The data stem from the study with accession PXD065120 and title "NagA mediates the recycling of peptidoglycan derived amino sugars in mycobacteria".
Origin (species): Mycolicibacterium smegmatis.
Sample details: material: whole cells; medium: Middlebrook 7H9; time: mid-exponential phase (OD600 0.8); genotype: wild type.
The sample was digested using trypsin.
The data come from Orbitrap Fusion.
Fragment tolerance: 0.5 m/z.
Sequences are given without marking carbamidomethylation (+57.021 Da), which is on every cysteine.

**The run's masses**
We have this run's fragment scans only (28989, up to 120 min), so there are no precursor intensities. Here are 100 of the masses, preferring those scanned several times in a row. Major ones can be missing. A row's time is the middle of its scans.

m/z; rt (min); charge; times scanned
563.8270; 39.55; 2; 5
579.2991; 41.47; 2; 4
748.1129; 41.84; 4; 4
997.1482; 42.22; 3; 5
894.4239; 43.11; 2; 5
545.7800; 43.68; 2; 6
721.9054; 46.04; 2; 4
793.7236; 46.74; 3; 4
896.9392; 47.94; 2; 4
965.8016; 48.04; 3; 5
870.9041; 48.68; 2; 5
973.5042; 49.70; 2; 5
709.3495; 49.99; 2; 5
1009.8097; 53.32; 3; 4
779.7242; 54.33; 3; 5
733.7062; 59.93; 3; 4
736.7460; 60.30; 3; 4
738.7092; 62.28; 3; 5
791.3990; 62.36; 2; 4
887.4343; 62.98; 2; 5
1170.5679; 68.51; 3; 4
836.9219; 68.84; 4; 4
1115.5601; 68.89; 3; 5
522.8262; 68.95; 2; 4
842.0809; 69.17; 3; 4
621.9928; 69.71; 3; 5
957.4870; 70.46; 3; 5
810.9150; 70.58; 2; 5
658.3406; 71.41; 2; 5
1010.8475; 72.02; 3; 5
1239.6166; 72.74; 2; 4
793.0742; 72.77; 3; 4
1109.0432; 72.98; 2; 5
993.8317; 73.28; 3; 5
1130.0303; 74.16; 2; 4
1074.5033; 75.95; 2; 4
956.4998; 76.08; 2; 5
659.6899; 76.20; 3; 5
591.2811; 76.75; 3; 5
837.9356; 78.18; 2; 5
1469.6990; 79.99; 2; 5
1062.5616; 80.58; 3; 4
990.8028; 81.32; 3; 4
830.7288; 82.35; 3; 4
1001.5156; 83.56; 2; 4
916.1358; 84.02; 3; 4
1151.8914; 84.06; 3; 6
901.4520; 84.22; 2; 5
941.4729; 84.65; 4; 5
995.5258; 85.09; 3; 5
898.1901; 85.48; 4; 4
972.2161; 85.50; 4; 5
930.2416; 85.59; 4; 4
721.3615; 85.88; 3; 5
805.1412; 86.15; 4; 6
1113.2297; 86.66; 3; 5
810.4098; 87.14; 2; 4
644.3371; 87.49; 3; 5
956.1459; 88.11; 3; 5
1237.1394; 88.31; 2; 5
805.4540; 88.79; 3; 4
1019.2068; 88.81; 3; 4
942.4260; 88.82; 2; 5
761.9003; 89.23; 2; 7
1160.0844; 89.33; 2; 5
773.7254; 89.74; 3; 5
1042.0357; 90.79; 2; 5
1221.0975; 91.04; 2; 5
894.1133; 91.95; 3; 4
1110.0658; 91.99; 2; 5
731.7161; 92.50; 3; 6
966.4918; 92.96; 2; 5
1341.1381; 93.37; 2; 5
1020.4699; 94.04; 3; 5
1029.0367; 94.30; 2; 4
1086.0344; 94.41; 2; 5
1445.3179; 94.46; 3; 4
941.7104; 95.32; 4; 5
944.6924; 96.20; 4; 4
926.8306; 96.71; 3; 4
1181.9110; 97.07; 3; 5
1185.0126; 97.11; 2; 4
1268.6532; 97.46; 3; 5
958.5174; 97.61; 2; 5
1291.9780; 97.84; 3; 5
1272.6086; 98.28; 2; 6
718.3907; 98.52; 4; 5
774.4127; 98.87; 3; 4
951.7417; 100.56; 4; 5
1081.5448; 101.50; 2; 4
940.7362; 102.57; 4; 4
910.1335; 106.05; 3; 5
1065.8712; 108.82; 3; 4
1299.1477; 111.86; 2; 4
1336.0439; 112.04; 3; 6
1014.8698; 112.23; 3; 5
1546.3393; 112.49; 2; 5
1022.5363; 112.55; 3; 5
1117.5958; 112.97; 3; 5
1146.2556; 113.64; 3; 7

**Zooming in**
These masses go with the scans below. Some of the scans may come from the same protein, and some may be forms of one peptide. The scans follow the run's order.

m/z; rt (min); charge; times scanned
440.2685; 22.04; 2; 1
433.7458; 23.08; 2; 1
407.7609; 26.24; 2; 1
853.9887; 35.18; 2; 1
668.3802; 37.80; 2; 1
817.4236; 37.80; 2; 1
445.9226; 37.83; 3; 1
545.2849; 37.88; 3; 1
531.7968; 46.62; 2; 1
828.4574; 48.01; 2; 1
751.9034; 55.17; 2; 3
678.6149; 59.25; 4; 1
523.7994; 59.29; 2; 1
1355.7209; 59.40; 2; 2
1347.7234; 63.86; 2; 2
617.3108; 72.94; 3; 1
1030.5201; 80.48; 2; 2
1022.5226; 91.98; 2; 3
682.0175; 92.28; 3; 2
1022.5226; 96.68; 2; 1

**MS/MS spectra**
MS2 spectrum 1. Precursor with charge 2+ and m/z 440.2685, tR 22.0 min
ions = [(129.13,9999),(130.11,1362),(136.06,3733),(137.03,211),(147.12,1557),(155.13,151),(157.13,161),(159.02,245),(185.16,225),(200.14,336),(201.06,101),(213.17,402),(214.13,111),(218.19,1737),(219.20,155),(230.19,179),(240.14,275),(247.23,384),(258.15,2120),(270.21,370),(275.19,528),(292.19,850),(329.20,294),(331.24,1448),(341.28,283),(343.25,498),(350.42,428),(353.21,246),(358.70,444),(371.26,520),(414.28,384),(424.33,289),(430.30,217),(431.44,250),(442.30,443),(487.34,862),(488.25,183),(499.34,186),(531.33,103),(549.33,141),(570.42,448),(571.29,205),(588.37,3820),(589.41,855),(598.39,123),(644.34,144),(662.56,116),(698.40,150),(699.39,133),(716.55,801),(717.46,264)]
Matches: {"YKTGVLAK": "confident"}
Explained peaks: 147.12 -> y1, 218.19 -> y2, 331.24 -> y3, 430.30 -> y4, 487.34 -> y5, 588.37 -> y6, 716.55 -> y7, 292.19 -> b2, 549.33 -> b5, 129.13 -> y1-18, 200.14 -> y2-18, 570.42 -> y6-18, 275.19 -> b2-17, 431.44 -> precursor-18^2, 488.25 -> y5 13C, 589.41 -> y6 13C, 717.46 -> y7 13C

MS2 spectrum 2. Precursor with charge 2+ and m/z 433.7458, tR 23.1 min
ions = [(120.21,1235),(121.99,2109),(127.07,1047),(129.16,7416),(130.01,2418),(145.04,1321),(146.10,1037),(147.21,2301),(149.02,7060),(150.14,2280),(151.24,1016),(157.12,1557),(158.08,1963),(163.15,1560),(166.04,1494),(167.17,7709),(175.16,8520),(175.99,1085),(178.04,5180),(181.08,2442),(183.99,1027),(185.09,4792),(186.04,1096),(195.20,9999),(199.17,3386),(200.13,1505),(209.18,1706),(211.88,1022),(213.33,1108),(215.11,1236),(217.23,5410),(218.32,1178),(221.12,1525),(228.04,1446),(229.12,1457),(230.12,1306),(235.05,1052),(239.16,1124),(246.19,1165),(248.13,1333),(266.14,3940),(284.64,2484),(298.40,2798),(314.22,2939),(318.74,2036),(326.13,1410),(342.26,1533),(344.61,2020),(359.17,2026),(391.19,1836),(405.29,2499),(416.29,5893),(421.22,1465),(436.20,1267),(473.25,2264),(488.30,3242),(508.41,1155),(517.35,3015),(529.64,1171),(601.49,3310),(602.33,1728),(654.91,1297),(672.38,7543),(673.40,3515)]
Matches: {"GHAIEIAR": "confident"}
Explained peaks: 175.16 -> y1, 246.19 -> y2, 359.17 -> y3, 488.30 -> y4, 601.49 -> y5, 672.38 -> y6, 405.29 -> y7^2, 195.20 -> b2, 266.14 -> b3, 157.12 -> y1-18, 158.08 -> y1-17, 229.12 -> y2-17, 342.26 -> y3-17, 248.13 -> b3-18, 167.17 -> a2, 602.33 -> y5 13C, 673.40 -> y6 13C

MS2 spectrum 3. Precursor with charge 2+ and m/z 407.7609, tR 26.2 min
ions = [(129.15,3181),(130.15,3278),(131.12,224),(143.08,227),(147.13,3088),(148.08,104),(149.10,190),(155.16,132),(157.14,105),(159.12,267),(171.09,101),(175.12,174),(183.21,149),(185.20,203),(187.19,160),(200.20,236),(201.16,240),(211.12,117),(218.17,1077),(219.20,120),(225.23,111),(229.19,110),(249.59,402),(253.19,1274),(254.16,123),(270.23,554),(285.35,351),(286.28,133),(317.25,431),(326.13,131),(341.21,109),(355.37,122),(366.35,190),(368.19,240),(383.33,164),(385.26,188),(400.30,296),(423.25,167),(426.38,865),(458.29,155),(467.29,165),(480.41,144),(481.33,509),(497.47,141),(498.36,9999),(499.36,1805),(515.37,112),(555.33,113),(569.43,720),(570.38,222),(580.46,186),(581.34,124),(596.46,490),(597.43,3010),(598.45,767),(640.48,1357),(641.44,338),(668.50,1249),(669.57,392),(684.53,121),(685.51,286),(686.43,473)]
Matches: {"IRLDVAK": "confident"}
Explained peaks: 147.13 -> y1, 218.17 -> y2, 317.25 -> y3, 270.23 -> b2, 498.36 -> b4, 597.43 -> b5, 668.50 -> b6, 129.15 -> y1-18, 130.15 -> y1-17, 200.20 -> y2-18, 201.16 -> y2-17, 253.19 -> b2-17, 481.33 -> b4-17, 569.43 -> a5, 640.48 -> a6, 499.36 -> b4 13C, 598.45 -> b5 13C, 669.57 -> b6 13C

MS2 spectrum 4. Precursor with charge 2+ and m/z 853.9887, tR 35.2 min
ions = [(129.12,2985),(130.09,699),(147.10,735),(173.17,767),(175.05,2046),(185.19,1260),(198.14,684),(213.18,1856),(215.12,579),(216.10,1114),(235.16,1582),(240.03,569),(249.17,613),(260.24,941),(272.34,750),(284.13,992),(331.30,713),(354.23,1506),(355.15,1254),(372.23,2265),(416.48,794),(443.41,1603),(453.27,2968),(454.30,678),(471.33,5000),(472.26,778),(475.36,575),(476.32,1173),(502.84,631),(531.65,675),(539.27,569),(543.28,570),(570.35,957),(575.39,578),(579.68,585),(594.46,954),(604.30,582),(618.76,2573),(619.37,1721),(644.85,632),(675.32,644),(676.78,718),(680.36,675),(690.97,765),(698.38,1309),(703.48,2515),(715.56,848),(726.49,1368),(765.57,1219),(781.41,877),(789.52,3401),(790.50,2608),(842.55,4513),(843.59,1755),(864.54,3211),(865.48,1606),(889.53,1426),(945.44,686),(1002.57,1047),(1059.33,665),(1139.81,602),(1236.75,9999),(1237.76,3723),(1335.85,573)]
Matches: {"VGSKVPHLADVKPFGR": "confident"}
Explained peaks: 175.05 -> y1, 476.32 -> y4, 604.30 -> y5, 703.48 -> y6, 1002.57 -> y9, 1139.81 -> y10, 570.35 -> y10^2, 1236.75 -> y11, 618.76 -> y11^2, 1335.85 -> y12, 372.23 -> b4, 471.33 -> b5, 502.84 -> b10^2, 215.12 -> y2-17, 354.23 -> b4-18, 453.27 -> b5-18, 129.12 -> a2, 216.10 -> a3, 443.41 -> a5, 889.53 -> y8 or b9, 472.26 -> b5 13C, 1237.76 -> y11 13C

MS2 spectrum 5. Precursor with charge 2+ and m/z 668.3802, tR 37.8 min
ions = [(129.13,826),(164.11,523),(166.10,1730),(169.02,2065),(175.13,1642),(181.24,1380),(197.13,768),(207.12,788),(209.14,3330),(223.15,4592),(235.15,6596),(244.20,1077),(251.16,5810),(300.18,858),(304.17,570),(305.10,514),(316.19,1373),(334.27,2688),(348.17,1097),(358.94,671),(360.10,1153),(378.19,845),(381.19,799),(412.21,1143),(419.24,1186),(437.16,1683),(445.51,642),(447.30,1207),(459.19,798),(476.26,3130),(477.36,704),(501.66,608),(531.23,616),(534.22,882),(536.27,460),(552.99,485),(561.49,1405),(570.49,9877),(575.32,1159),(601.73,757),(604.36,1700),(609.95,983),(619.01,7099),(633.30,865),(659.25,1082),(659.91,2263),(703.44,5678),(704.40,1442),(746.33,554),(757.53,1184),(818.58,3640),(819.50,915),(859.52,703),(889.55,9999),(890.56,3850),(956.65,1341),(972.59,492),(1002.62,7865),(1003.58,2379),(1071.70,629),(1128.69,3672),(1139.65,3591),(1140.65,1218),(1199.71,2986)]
Relative to scan 4, the neutral mass is about 371.22 Da lighter. The peaks in common include scan 4's y1, y4, y5, y6, y9, y10, y10^2 and y11^2.
Matches: {"VPHLADVKPFGR": "confident"}
Explained peaks: 175.13 -> y1, 476.26 -> y4, 604.36 -> y5, 703.44 -> y6, 818.58 -> y7, 889.55 -> y8, 445.51 -> y8^2, 1002.62 -> y9, 501.66 -> y9^2, 1139.65 -> y10, 570.49 -> y10^2, 619.01 -> y11^2, 197.13 -> b2, 334.27 -> b3, 447.30 -> b4, 633.30 -> b6, 552.99 -> b10^2, 459.19 -> y4-17, 561.49 -> y10-18^2, 609.95 -> y11-18^2, 316.19 -> b3-18, 169.02 -> a2, 419.24 -> a4, 659.25 -> precursor-18^2, 477.36 -> y4 13C, 704.40 -> y6 13C, 819.50 -> y7 13C, 890.56 -> y8 13C, 1003.58 -> y9 13C, 1140.65 -> y10 13C

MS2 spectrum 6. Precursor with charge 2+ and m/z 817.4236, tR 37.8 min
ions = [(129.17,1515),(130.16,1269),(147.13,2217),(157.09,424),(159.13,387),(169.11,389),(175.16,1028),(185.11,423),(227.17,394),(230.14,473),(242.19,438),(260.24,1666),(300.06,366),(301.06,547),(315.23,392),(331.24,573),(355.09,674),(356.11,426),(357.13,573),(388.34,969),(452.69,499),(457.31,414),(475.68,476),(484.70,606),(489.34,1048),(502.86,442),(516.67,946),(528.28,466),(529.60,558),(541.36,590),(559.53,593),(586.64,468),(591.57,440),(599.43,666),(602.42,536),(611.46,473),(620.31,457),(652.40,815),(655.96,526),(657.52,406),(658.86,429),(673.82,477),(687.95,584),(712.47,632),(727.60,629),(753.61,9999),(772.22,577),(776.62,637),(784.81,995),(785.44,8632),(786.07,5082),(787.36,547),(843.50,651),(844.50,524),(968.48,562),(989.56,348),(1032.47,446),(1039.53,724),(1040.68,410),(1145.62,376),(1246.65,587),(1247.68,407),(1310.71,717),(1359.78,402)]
Matches: {"GGPGM[+15.9949]REM[+15.9949]LAITGAIK": "confident"}
Explained peaks: 147.13 -> y1, 260.24 -> y2, 331.24 -> y3, 388.34 -> y4, 489.34 -> y5, 602.42 -> y6, 1032.47 -> b10, 516.67 -> b10^2, 1145.62 -> b11, 1246.65 -> b12, 652.40 -> b13^2, 129.17 -> y1-18, 242.19 -> y2-18, 1247.68 -> b12 13C

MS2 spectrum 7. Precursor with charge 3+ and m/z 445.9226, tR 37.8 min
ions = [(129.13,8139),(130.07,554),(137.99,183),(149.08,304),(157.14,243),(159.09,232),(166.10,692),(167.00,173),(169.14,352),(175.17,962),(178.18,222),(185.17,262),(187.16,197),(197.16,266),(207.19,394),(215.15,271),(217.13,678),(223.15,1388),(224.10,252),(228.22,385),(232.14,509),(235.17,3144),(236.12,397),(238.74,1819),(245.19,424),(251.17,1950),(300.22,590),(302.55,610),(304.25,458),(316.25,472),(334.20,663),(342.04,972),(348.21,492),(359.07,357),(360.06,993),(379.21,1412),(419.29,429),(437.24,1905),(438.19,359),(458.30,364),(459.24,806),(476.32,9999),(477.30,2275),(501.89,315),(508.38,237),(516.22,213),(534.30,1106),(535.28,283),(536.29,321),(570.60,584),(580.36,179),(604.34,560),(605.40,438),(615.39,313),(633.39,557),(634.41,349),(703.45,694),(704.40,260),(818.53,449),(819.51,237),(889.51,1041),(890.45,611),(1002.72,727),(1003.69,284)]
The same neutral mass as scan 5, at another charge and at about the same time. Shared peaks include that scan's y1, y4, y5, y6, y7, y8, y9 and y9^2.
Matches: {"VPHLADVKPFGR": "confident"}
Explained peaks: 175.17 -> y1, 232.14 -> y2, 379.21 -> y3, 476.32 -> y4, 238.74 -> y4^2, 604.34 -> y5, 703.45 -> y6, 235.17 -> y6^3, 818.53 -> y7, 889.51 -> y8, 1002.72 -> y9, 501.89 -> y9^2, 197.16 -> b2, 334.20 -> b3, 633.39 -> b6, 157.14 -> y1-18, 458.30 -> y4-18, 459.24 -> y4-17, 316.25 -> b3-18, 615.39 -> b6-18, 169.14 -> a2, 477.30 -> y4 13C, 704.40 -> y6 13C, 819.51 -> y7 13C, 890.45 -> y8 13C, 1003.69 -> y9 13C

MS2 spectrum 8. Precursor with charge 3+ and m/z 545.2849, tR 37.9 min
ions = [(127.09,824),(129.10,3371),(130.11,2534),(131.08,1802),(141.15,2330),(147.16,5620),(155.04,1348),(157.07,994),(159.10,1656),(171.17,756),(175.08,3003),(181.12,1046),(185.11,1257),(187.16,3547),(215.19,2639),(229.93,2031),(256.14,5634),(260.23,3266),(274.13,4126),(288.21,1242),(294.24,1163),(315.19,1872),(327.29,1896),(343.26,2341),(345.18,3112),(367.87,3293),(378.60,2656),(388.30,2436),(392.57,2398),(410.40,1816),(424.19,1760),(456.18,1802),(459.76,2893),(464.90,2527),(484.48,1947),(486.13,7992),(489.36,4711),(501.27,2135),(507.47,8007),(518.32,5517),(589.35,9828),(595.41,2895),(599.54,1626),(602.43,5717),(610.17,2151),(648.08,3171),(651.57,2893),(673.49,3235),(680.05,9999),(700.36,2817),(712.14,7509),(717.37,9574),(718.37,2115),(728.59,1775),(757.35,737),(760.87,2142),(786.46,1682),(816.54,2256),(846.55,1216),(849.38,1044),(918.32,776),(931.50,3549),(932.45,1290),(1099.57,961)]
Same neutral mass as scan 6, at another charge and at about the same time. Shared peaks include scan 6's y1, y2, y4, y5 and y6.
Matches: {"GGPGM[+15.9949]REM[+15.9949]LAITGAIK": "confident"}
Explained peaks: 147.16 -> y1, 260.23 -> y2, 388.30 -> y4, 489.36 -> y5, 602.43 -> y6, 673.49 -> y7, 786.46 -> y8, 610.17 -> y11^2, 456.18 -> y12^3, 712.14 -> y13^2, 760.87 -> y14^2, 507.47 -> y14^3, 129.10 -> y1-18

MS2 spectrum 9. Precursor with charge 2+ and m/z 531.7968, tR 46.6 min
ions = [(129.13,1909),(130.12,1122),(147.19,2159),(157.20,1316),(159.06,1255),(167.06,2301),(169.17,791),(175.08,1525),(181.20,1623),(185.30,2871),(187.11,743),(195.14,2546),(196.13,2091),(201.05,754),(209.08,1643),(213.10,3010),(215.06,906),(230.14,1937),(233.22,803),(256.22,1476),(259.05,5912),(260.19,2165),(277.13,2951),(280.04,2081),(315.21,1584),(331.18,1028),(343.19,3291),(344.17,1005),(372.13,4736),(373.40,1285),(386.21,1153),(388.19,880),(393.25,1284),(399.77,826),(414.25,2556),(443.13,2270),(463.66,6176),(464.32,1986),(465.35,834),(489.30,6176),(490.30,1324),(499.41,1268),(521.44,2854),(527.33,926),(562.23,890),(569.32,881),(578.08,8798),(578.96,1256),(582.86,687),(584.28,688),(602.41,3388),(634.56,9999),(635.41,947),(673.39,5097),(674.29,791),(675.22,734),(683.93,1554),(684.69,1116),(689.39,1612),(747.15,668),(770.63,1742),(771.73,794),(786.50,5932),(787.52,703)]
Relative to scan 6, this peptide measures about 571.25 Da lighter. The peaks in common include that scan's y1, y2, y3, y4, y5 and y6.
Matches: {"EM[+15.9949]LAITGAIK": "confident"}
Explained peaks: 147.19 -> y1, 260.19 -> y2, 331.18 -> y3, 388.19 -> y4, 489.30 -> y5, 602.41 -> y6, 673.39 -> y7, 786.50 -> y8, 277.13 -> b2, 129.13 -> y1-18, 584.28 -> y6-18, 259.05 -> b2-18, 372.13 -> b3-18, 443.13 -> b4-18, 490.30 -> y5 13C, 674.29 -> y7 13C, 787.52 -> y8 13C

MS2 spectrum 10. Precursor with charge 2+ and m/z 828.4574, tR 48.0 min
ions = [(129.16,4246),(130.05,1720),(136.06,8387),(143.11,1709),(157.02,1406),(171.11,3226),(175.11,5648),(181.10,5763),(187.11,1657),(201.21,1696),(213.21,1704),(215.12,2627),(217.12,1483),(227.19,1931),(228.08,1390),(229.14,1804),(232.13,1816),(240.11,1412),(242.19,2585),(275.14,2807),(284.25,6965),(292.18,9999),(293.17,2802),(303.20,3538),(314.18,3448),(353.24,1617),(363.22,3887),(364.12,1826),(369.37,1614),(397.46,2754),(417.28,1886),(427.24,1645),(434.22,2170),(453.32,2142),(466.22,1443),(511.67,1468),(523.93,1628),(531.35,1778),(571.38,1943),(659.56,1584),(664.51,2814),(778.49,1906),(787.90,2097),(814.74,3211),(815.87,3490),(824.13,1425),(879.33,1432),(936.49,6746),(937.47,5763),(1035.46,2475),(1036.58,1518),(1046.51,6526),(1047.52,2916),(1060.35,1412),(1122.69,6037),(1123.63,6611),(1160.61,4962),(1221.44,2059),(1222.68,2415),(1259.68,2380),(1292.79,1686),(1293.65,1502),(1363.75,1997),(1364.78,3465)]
Matches: {"AVLIVNPNATSTTAAGR": "confident"}
Explained peaks: 175.11 -> y1, 232.13 -> y2, 303.20 -> y3, 1046.51 -> y11, 523.93 -> y11^2, 1160.61 -> y12, 1259.68 -> y13, 171.11 -> b2, 284.25 -> b3, 215.12 -> y2-17, 143.11 -> a2, 369.37 -> a4, 1047.52 -> y11 13C

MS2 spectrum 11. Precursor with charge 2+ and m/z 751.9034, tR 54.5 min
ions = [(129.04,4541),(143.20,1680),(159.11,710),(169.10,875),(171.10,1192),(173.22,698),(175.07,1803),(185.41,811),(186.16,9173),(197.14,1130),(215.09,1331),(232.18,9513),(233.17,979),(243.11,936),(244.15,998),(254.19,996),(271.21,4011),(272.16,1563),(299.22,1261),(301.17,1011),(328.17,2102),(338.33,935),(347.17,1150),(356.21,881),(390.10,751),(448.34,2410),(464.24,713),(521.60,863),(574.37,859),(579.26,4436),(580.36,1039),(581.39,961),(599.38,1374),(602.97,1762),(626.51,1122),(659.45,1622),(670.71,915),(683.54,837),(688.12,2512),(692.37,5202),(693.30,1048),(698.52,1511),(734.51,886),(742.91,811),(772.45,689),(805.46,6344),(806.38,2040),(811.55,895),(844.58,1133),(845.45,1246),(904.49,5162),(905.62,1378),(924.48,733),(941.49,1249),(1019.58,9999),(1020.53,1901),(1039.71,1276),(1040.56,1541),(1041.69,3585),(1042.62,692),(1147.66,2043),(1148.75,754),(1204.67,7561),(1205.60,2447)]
Matches: {"GAGLGKDVLLMTDGR": "confident"}
Explained peaks: 175.07 -> y1, 232.18 -> y2, 347.17 -> y3, 448.34 -> y4, 579.26 -> y5, 692.37 -> y6, 805.46 -> y7, 904.49 -> y8, 1019.58 -> y9, 1147.66 -> y10, 574.37 -> y10^2, 1204.67 -> y11, 602.97 -> y11^2, 659.45 -> y12^2, 688.12 -> y13^2, 129.04 -> b2, 186.16 -> b3, 299.22 -> b4, 356.21 -> b5, 599.38 -> b7, 698.52 -> b8, 811.55 -> b9, 924.48 -> b10, 271.21 -> a4, 328.17 -> a5, 742.91 -> precursor-18^2, 580.36 -> y5 13C, 693.30 -> y6 13C, 806.38 -> y7 13C, 905.62 -> y8 13C, 1020.53 -> y9 13C, 1148.75 -> y10 13C, 1205.60 -> y11 13C

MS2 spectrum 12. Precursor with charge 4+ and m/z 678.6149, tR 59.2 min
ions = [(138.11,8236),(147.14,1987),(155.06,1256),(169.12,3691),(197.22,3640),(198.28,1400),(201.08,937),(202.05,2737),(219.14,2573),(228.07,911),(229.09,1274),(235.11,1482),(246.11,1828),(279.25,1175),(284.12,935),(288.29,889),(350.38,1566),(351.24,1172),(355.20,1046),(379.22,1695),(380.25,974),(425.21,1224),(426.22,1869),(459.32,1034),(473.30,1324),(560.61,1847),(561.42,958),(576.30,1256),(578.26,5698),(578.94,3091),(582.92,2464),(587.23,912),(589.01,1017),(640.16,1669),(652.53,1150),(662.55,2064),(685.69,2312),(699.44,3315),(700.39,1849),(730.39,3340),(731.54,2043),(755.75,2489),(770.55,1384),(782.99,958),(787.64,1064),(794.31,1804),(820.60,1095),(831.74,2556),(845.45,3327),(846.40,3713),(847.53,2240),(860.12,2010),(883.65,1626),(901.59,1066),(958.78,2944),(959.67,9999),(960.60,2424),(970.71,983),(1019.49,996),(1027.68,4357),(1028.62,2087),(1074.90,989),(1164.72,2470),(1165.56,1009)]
Matches: {"AM[+15.9949]NNPIHPTGGITILHGSLAPEGAVVK as its M+1 isotope": "confident"}
Explained peaks: 147.14 -> y1, 246.11 -> y2, 473.30 -> y5, 699.44 -> y7, 350.38 -> y7^2, 770.55 -> y8, 883.65 -> y9, 970.71 -> y10, 1027.68 -> y11, 1164.72 -> y12, 582.92 -> y12^2, 860.12 -> y18^2, 685.69 -> y21^3, 755.75 -> y23^3, 219.14 -> b2, 201.08 -> b2-18, 794.31 -> b7 or y16-18^2, 831.74 -> y17^2 or y25^3, 700.39 -> y7 13C, 1028.62 -> y11 13C, 1165.56 -> y12 13C

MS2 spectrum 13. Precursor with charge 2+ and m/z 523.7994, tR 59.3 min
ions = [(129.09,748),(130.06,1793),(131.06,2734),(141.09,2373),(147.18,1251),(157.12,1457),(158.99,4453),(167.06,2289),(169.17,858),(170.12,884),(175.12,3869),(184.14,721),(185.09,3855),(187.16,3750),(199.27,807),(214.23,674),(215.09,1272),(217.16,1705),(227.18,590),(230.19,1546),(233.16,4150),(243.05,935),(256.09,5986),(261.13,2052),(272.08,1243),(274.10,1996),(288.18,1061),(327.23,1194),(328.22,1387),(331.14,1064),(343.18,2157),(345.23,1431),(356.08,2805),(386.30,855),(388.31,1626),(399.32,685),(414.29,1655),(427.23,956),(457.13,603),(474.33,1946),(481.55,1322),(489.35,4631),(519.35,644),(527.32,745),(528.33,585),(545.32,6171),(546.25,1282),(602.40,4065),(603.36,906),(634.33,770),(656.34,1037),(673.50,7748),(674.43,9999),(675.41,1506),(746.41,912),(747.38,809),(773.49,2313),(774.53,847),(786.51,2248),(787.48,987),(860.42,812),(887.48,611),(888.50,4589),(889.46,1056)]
Relative to scan 9, the neutral mass is about 15.99 Da lighter. Shared peaks include scan 9's y1, y3, y4, y5, y6, y7 and y8. Shifted by that mass: scan 9's b2 to 261.13.
Matches: {"EMLAITGAIK": "confident"}
Explained peaks: 147.18 -> y1, 331.14 -> y3, 388.31 -> y4, 489.35 -> y5, 602.40 -> y6, 673.50 -> y7, 786.51 -> y8, 261.13 -> b2, 129.09 -> y1-18, 243.05 -> b2-18, 427.23 -> b4-18, 233.16 -> a2, 603.36 -> y6 13C

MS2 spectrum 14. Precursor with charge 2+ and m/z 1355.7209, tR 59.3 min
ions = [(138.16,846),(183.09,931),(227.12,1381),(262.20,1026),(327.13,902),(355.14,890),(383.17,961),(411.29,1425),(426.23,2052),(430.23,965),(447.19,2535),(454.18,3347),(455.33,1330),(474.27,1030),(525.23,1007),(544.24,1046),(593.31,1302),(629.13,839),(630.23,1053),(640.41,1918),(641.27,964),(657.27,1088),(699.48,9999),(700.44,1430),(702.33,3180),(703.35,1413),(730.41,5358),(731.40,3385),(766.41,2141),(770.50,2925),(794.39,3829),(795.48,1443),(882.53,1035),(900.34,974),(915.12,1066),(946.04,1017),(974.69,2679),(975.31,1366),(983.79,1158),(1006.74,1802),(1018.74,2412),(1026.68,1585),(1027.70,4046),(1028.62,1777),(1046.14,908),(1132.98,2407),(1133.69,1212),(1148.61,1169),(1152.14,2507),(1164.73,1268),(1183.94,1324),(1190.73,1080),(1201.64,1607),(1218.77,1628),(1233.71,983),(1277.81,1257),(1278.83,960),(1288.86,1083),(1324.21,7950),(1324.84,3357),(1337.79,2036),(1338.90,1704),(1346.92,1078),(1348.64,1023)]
Matches: {"AM[+15.9949]NNPIHPTGGITILHGSLAPEGAVVK": "probable"}
Explained peaks: 699.48 -> y7, 770.50 -> y8, 1027.70 -> y11, 1164.73 -> y12, 1277.81 -> y13, 1132.98 -> y23^2, 447.19 -> b4, 544.24 -> b5, 657.27 -> b6, 794.39 -> b7, 1006.74 -> b20^2, 430.23 -> b4-17, 640.41 -> b6-17, 1201.64 -> b12-18, 766.41 -> a7, 1346.92 -> precursor-18^2, 641.27 -> b6-17 13C, 700.44 -> y7 13C, 795.48 -> b7 13C, 1028.62 -> y11 13C, 1278.83 -> y13 13C

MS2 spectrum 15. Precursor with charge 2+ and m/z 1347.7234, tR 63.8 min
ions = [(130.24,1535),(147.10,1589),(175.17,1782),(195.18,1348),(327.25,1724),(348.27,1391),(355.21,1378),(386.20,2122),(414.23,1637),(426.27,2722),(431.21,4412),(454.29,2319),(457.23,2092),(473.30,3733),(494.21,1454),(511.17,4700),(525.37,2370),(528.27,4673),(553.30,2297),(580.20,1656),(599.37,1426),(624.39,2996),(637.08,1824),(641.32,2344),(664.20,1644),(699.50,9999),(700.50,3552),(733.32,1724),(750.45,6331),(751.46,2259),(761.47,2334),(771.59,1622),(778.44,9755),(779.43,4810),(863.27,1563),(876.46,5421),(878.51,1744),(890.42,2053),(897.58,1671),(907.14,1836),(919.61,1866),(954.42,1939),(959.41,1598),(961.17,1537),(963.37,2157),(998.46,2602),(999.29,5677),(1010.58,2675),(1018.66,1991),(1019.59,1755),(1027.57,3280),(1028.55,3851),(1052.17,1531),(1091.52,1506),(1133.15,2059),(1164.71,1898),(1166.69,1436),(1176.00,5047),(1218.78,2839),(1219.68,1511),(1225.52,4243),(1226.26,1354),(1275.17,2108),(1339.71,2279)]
Relative to scan 14, this peptide measures about 15.99 Da lighter. The peaks in common include scan 14's y7, y11 and y12. Shifted by that mass: scan 14's b4 to 431.21, b5 to 528.27, b6 to 641.32, b7 to 778.44.
Matches: {"AMNNPIHPTGGITILHGSLAPEGAVVK": "confident"}
Explained peaks: 147.10 -> y1, 473.30 -> y5, 699.50 -> y7, 1027.57 -> y11, 1164.71 -> y12, 431.21 -> b4, 528.27 -> b5, 641.32 -> b6, 778.44 -> b7, 327.25 -> y3-18, 1010.58 -> y11-17, 414.23 -> b4-17, 511.17 -> b5-17, 624.39 -> b6-17, 761.47 -> b7-17, 175.17 -> a2, 750.45 -> a7, 959.41 -> b9-17 or y20^2, 700.50 -> y7 13C, 779.43 -> b7 13C

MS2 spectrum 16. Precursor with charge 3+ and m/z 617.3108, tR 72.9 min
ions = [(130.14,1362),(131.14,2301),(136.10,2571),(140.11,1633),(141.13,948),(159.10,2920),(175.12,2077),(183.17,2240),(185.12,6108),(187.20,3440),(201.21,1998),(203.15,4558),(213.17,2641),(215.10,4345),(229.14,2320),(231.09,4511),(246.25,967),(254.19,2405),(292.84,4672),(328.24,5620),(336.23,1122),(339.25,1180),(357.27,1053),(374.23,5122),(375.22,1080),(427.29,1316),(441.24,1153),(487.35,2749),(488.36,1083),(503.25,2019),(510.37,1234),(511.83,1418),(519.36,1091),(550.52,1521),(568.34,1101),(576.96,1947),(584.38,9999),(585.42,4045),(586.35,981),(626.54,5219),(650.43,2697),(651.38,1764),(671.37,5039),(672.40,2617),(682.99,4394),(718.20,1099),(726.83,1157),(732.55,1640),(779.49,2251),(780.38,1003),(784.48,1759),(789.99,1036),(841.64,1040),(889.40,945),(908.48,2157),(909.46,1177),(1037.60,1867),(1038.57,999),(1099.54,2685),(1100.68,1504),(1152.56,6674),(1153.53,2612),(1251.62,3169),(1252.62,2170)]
Matches: {"GTLDVLVDEEEFEARK": "confident"}
Explained peaks: 374.23 -> y3, 503.25 -> y4, 650.43 -> y5, 779.49 -> y6, 908.48 -> y7, 1037.60 -> y8, 519.36 -> y8^2, 1152.56 -> y9, 576.96 -> y9^2, 1251.62 -> y10, 626.54 -> y10^2, 682.99 -> y11^2, 732.55 -> y12^2, 789.99 -> y13^2, 159.10 -> b2, 130.14 -> y1-17, 357.27 -> y3-17, 510.37 -> y8-18^2, 254.19 -> b3-18, 131.14 -> a2, 375.22 -> y3 13C, 780.38 -> y6 13C, 909.46 -> y7 13C, 1038.57 -> y8 13C, 1153.53 -> y9 13C, 1252.62 -> y10 13C

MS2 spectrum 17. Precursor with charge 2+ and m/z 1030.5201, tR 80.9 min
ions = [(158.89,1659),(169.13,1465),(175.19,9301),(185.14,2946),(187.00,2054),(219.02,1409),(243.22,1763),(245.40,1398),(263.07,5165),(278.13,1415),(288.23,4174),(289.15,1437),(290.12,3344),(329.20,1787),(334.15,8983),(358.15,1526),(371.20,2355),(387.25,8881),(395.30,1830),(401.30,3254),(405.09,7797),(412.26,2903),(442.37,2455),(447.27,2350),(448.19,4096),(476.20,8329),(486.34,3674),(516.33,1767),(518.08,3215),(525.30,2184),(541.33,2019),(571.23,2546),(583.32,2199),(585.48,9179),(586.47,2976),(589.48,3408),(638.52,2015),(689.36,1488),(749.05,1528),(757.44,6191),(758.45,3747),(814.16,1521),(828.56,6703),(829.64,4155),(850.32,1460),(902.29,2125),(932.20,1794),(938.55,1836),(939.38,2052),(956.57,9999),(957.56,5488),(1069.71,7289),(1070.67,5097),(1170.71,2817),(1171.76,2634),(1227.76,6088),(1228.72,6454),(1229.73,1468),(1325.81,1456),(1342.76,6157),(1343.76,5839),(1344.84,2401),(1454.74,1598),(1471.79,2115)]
Matches: {"AAM[+15.9949]DALEDGTIQAGDVVVIR": "confident"}
Explained peaks: 175.19 -> y1, 288.23 -> y2, 387.25 -> y3, 486.34 -> y4, 585.48 -> y5, 757.44 -> y7, 828.56 -> y8, 956.57 -> y9, 1069.71 -> y10, 1170.71 -> y11, 1227.76 -> y12, 1342.76 -> y13, 1471.79 -> y14, 290.12 -> b3, 405.09 -> b4, 476.20 -> b5, 589.48 -> b6, 938.55 -> y9-18, 1325.81 -> y13-17, 1454.74 -> y14-17, 571.23 -> b6-18, 448.19 -> a5, 586.47 -> y5 13C, 758.45 -> y7 13C, 829.64 -> y8 13C, 957.56 -> y9 13C, 1070.67 -> y10 13C, 1171.76 -> y11 13C, 1343.76 -> y13 13C

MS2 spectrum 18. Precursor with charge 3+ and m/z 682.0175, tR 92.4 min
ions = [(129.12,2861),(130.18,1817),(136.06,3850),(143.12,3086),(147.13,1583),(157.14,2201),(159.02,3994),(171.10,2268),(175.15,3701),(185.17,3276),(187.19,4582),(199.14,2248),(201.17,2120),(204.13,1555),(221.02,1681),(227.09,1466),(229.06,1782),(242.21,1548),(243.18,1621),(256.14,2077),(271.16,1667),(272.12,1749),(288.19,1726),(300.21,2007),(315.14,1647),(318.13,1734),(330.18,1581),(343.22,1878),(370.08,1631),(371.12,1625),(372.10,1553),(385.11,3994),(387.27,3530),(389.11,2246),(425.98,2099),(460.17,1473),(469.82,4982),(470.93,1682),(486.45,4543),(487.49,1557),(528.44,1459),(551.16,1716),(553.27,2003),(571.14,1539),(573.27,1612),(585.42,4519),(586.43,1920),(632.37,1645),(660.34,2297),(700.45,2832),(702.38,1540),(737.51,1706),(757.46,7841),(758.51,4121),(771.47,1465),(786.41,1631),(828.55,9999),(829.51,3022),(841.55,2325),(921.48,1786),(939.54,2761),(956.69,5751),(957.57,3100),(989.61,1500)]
Relative to scan 17, this peptide measures about 15.99 Da lighter. Shared peaks include that scan's y1, y2, y3, y4, y5, y7, y8 and y9. Moved by the same mass: that scan's b4 to 389.11, b5 to 460.17, b6 to 573.27.
Matches: {"AAMDALEDGTIQAGDVVVIR": "confident"}
Explained peaks: 175.15 -> y1, 288.19 -> y2, 387.27 -> y3, 486.45 -> y4, 585.42 -> y5, 700.45 -> y6, 757.46 -> y7, 828.55 -> y8, 956.69 -> y9, 143.12 -> b2, 389.11 -> b4, 460.17 -> b5, 573.27 -> b6, 702.38 -> b7, 157.14 -> y1-18, 271.16 -> y2-17, 939.54 -> y9-17, 256.14 -> b3-18, 487.49 -> y4 13C, 586.43 -> y5 13C, 758.51 -> y7 13C, 957.57 -> y9 13C

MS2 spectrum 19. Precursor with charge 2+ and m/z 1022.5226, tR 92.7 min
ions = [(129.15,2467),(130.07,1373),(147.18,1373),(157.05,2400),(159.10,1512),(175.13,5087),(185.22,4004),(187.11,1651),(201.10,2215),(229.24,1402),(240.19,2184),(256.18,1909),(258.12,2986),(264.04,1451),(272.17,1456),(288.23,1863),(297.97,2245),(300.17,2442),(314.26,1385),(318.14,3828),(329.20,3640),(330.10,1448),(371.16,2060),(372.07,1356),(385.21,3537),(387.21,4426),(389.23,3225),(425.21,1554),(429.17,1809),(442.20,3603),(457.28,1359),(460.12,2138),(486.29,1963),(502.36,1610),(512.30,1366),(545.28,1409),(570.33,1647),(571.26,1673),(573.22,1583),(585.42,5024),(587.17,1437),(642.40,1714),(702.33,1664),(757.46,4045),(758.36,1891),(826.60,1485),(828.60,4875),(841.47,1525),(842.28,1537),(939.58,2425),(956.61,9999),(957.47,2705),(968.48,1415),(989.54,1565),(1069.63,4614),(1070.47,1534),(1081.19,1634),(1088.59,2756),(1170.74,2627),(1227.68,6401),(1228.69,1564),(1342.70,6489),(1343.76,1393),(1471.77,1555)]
Same neutral mass as scan 18, at another charge and at about the same time. Shared peaks include that scan's b7, y1, y2, y3, y4, y5, y7 and y9.
Matches: {"AAMDALEDGTIQAGDVVVIR": "confident"}
Explained peaks: 175.13 -> y1, 288.23 -> y2, 387.21 -> y3, 486.29 -> y4, 585.42 -> y5, 757.46 -> y7, 956.61 -> y9, 1069.63 -> y10, 1170.74 -> y11, 1227.68 -> y12, 1342.70 -> y13, 1471.77 -> y14, 389.23 -> b4, 460.12 -> b5, 573.22 -> b6, 702.33 -> b7, 1088.59 -> b11, 157.05 -> y1-18, 939.58 -> y9-17, 256.18 -> b3-18, 371.16 -> b4-18, 442.20 -> b5-18, 545.28 -> a6, 828.60 -> y8 or y16^2, 758.36 -> y7 13C, 957.47 -> y9 13C, 1228.69 -> y12 13C, 1343.76 -> y13 13C

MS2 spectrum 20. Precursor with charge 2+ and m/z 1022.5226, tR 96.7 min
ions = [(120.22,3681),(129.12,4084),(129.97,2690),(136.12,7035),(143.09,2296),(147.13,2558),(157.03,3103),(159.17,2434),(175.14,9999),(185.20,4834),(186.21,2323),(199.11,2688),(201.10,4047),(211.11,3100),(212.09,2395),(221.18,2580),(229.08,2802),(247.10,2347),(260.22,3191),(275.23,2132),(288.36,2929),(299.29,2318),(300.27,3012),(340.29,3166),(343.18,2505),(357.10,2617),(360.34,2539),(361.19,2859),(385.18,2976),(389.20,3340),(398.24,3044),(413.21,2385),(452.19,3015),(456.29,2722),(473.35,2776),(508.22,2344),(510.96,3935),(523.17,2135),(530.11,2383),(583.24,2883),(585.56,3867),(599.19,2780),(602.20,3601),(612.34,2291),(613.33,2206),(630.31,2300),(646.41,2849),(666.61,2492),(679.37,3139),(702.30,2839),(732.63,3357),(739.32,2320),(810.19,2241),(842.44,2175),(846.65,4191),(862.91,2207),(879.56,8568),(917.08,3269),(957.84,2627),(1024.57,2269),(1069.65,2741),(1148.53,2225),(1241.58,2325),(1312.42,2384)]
The same precursor as scan 19, but 4 min later. Recurring here: that scan's b4, b7, y1, y2, y5 and y10.
Matches: {"AAMDALEDGTIQAGDVVVIR": "likely"}
Explained peaks: 175.14 -> y1, 288.36 -> y2, 585.56 -> y5, 1069.65 -> y10, 143.09 -> b2, 389.20 -> b4, 702.30 -> b7, 361.19 -> a4

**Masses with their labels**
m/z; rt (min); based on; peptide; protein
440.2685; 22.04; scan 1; YKTGVLAK; ilvD
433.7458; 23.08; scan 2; GHAIEIAR; Diacylglycerol kinase catalytic region (I7G5B6)
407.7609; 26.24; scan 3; IRLDVAK; ilvD
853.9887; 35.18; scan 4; VGSKVPHLADVKPFGR; ilvD
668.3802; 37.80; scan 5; VPHLADVKPFGR; ilvD
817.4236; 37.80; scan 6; GGPGM[+15.9949]REM[+15.9949]LAITGAIK; ilvD
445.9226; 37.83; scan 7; VPHLADVKPFGR; ilvD
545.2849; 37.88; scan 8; GGPGM[+15.9949]REM[+15.9949]LAITGAIK; ilvD
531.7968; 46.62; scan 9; EM[+15.9949]LAITGAIK; ilvD
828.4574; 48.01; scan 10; AVLIVNPNATSTTAAGR; Diacylglycerol kinase catalytic region (I7G5B6)
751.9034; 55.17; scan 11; GAGLGKDVLLMTDGR; ilvD
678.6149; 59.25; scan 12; AM[+15.9949]NNPIHPTGGITILHGSLAPEGAVVK as its M+1 isotope; ilvD
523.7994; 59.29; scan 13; EMLAITGAIK; ilvD
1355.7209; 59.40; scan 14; AM[+15.9949]NNPIHPTGGITILHGSLAPEGAVVK; ilvD
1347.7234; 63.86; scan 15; AMNNPIHPTGGITILHGSLAPEGAVVK; ilvD
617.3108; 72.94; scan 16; GTLDVLVDEEEFEARK; ilvD
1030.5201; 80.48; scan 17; AAM[+15.9949]DALEDGTIQAGDVVVIR; ilvD
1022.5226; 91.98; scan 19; AAMDALEDGTIQAGDVVVIR; ilvD
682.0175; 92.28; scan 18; AAMDALEDGTIQAGDVVVIR; ilvD
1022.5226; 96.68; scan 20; AAMDALEDGTIQAGDVVVIR (uncertain); ilvD, if the peptide is right

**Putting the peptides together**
- Scans 1, 3, 4, 5, 6, 7, 8, 9, 11, 12, 13, 14, 15, 16, 17, 18 and 19: 10 peptides of Dihydroxy-acid dehydratase (ilvD, I7FCR6). These scans cover residues 312-327, 383-409, 430-449, 455-485, 517-539 and 549-556 of its 571 residues. Scan 20 may belong here too.
- Scans 2 and 10: 2 peptides of Diacylglycerol kinase catalytic region (MSMEI_1879, I7G5B6). These scans cover residues 3-19 and 41-48 of its 320 residues.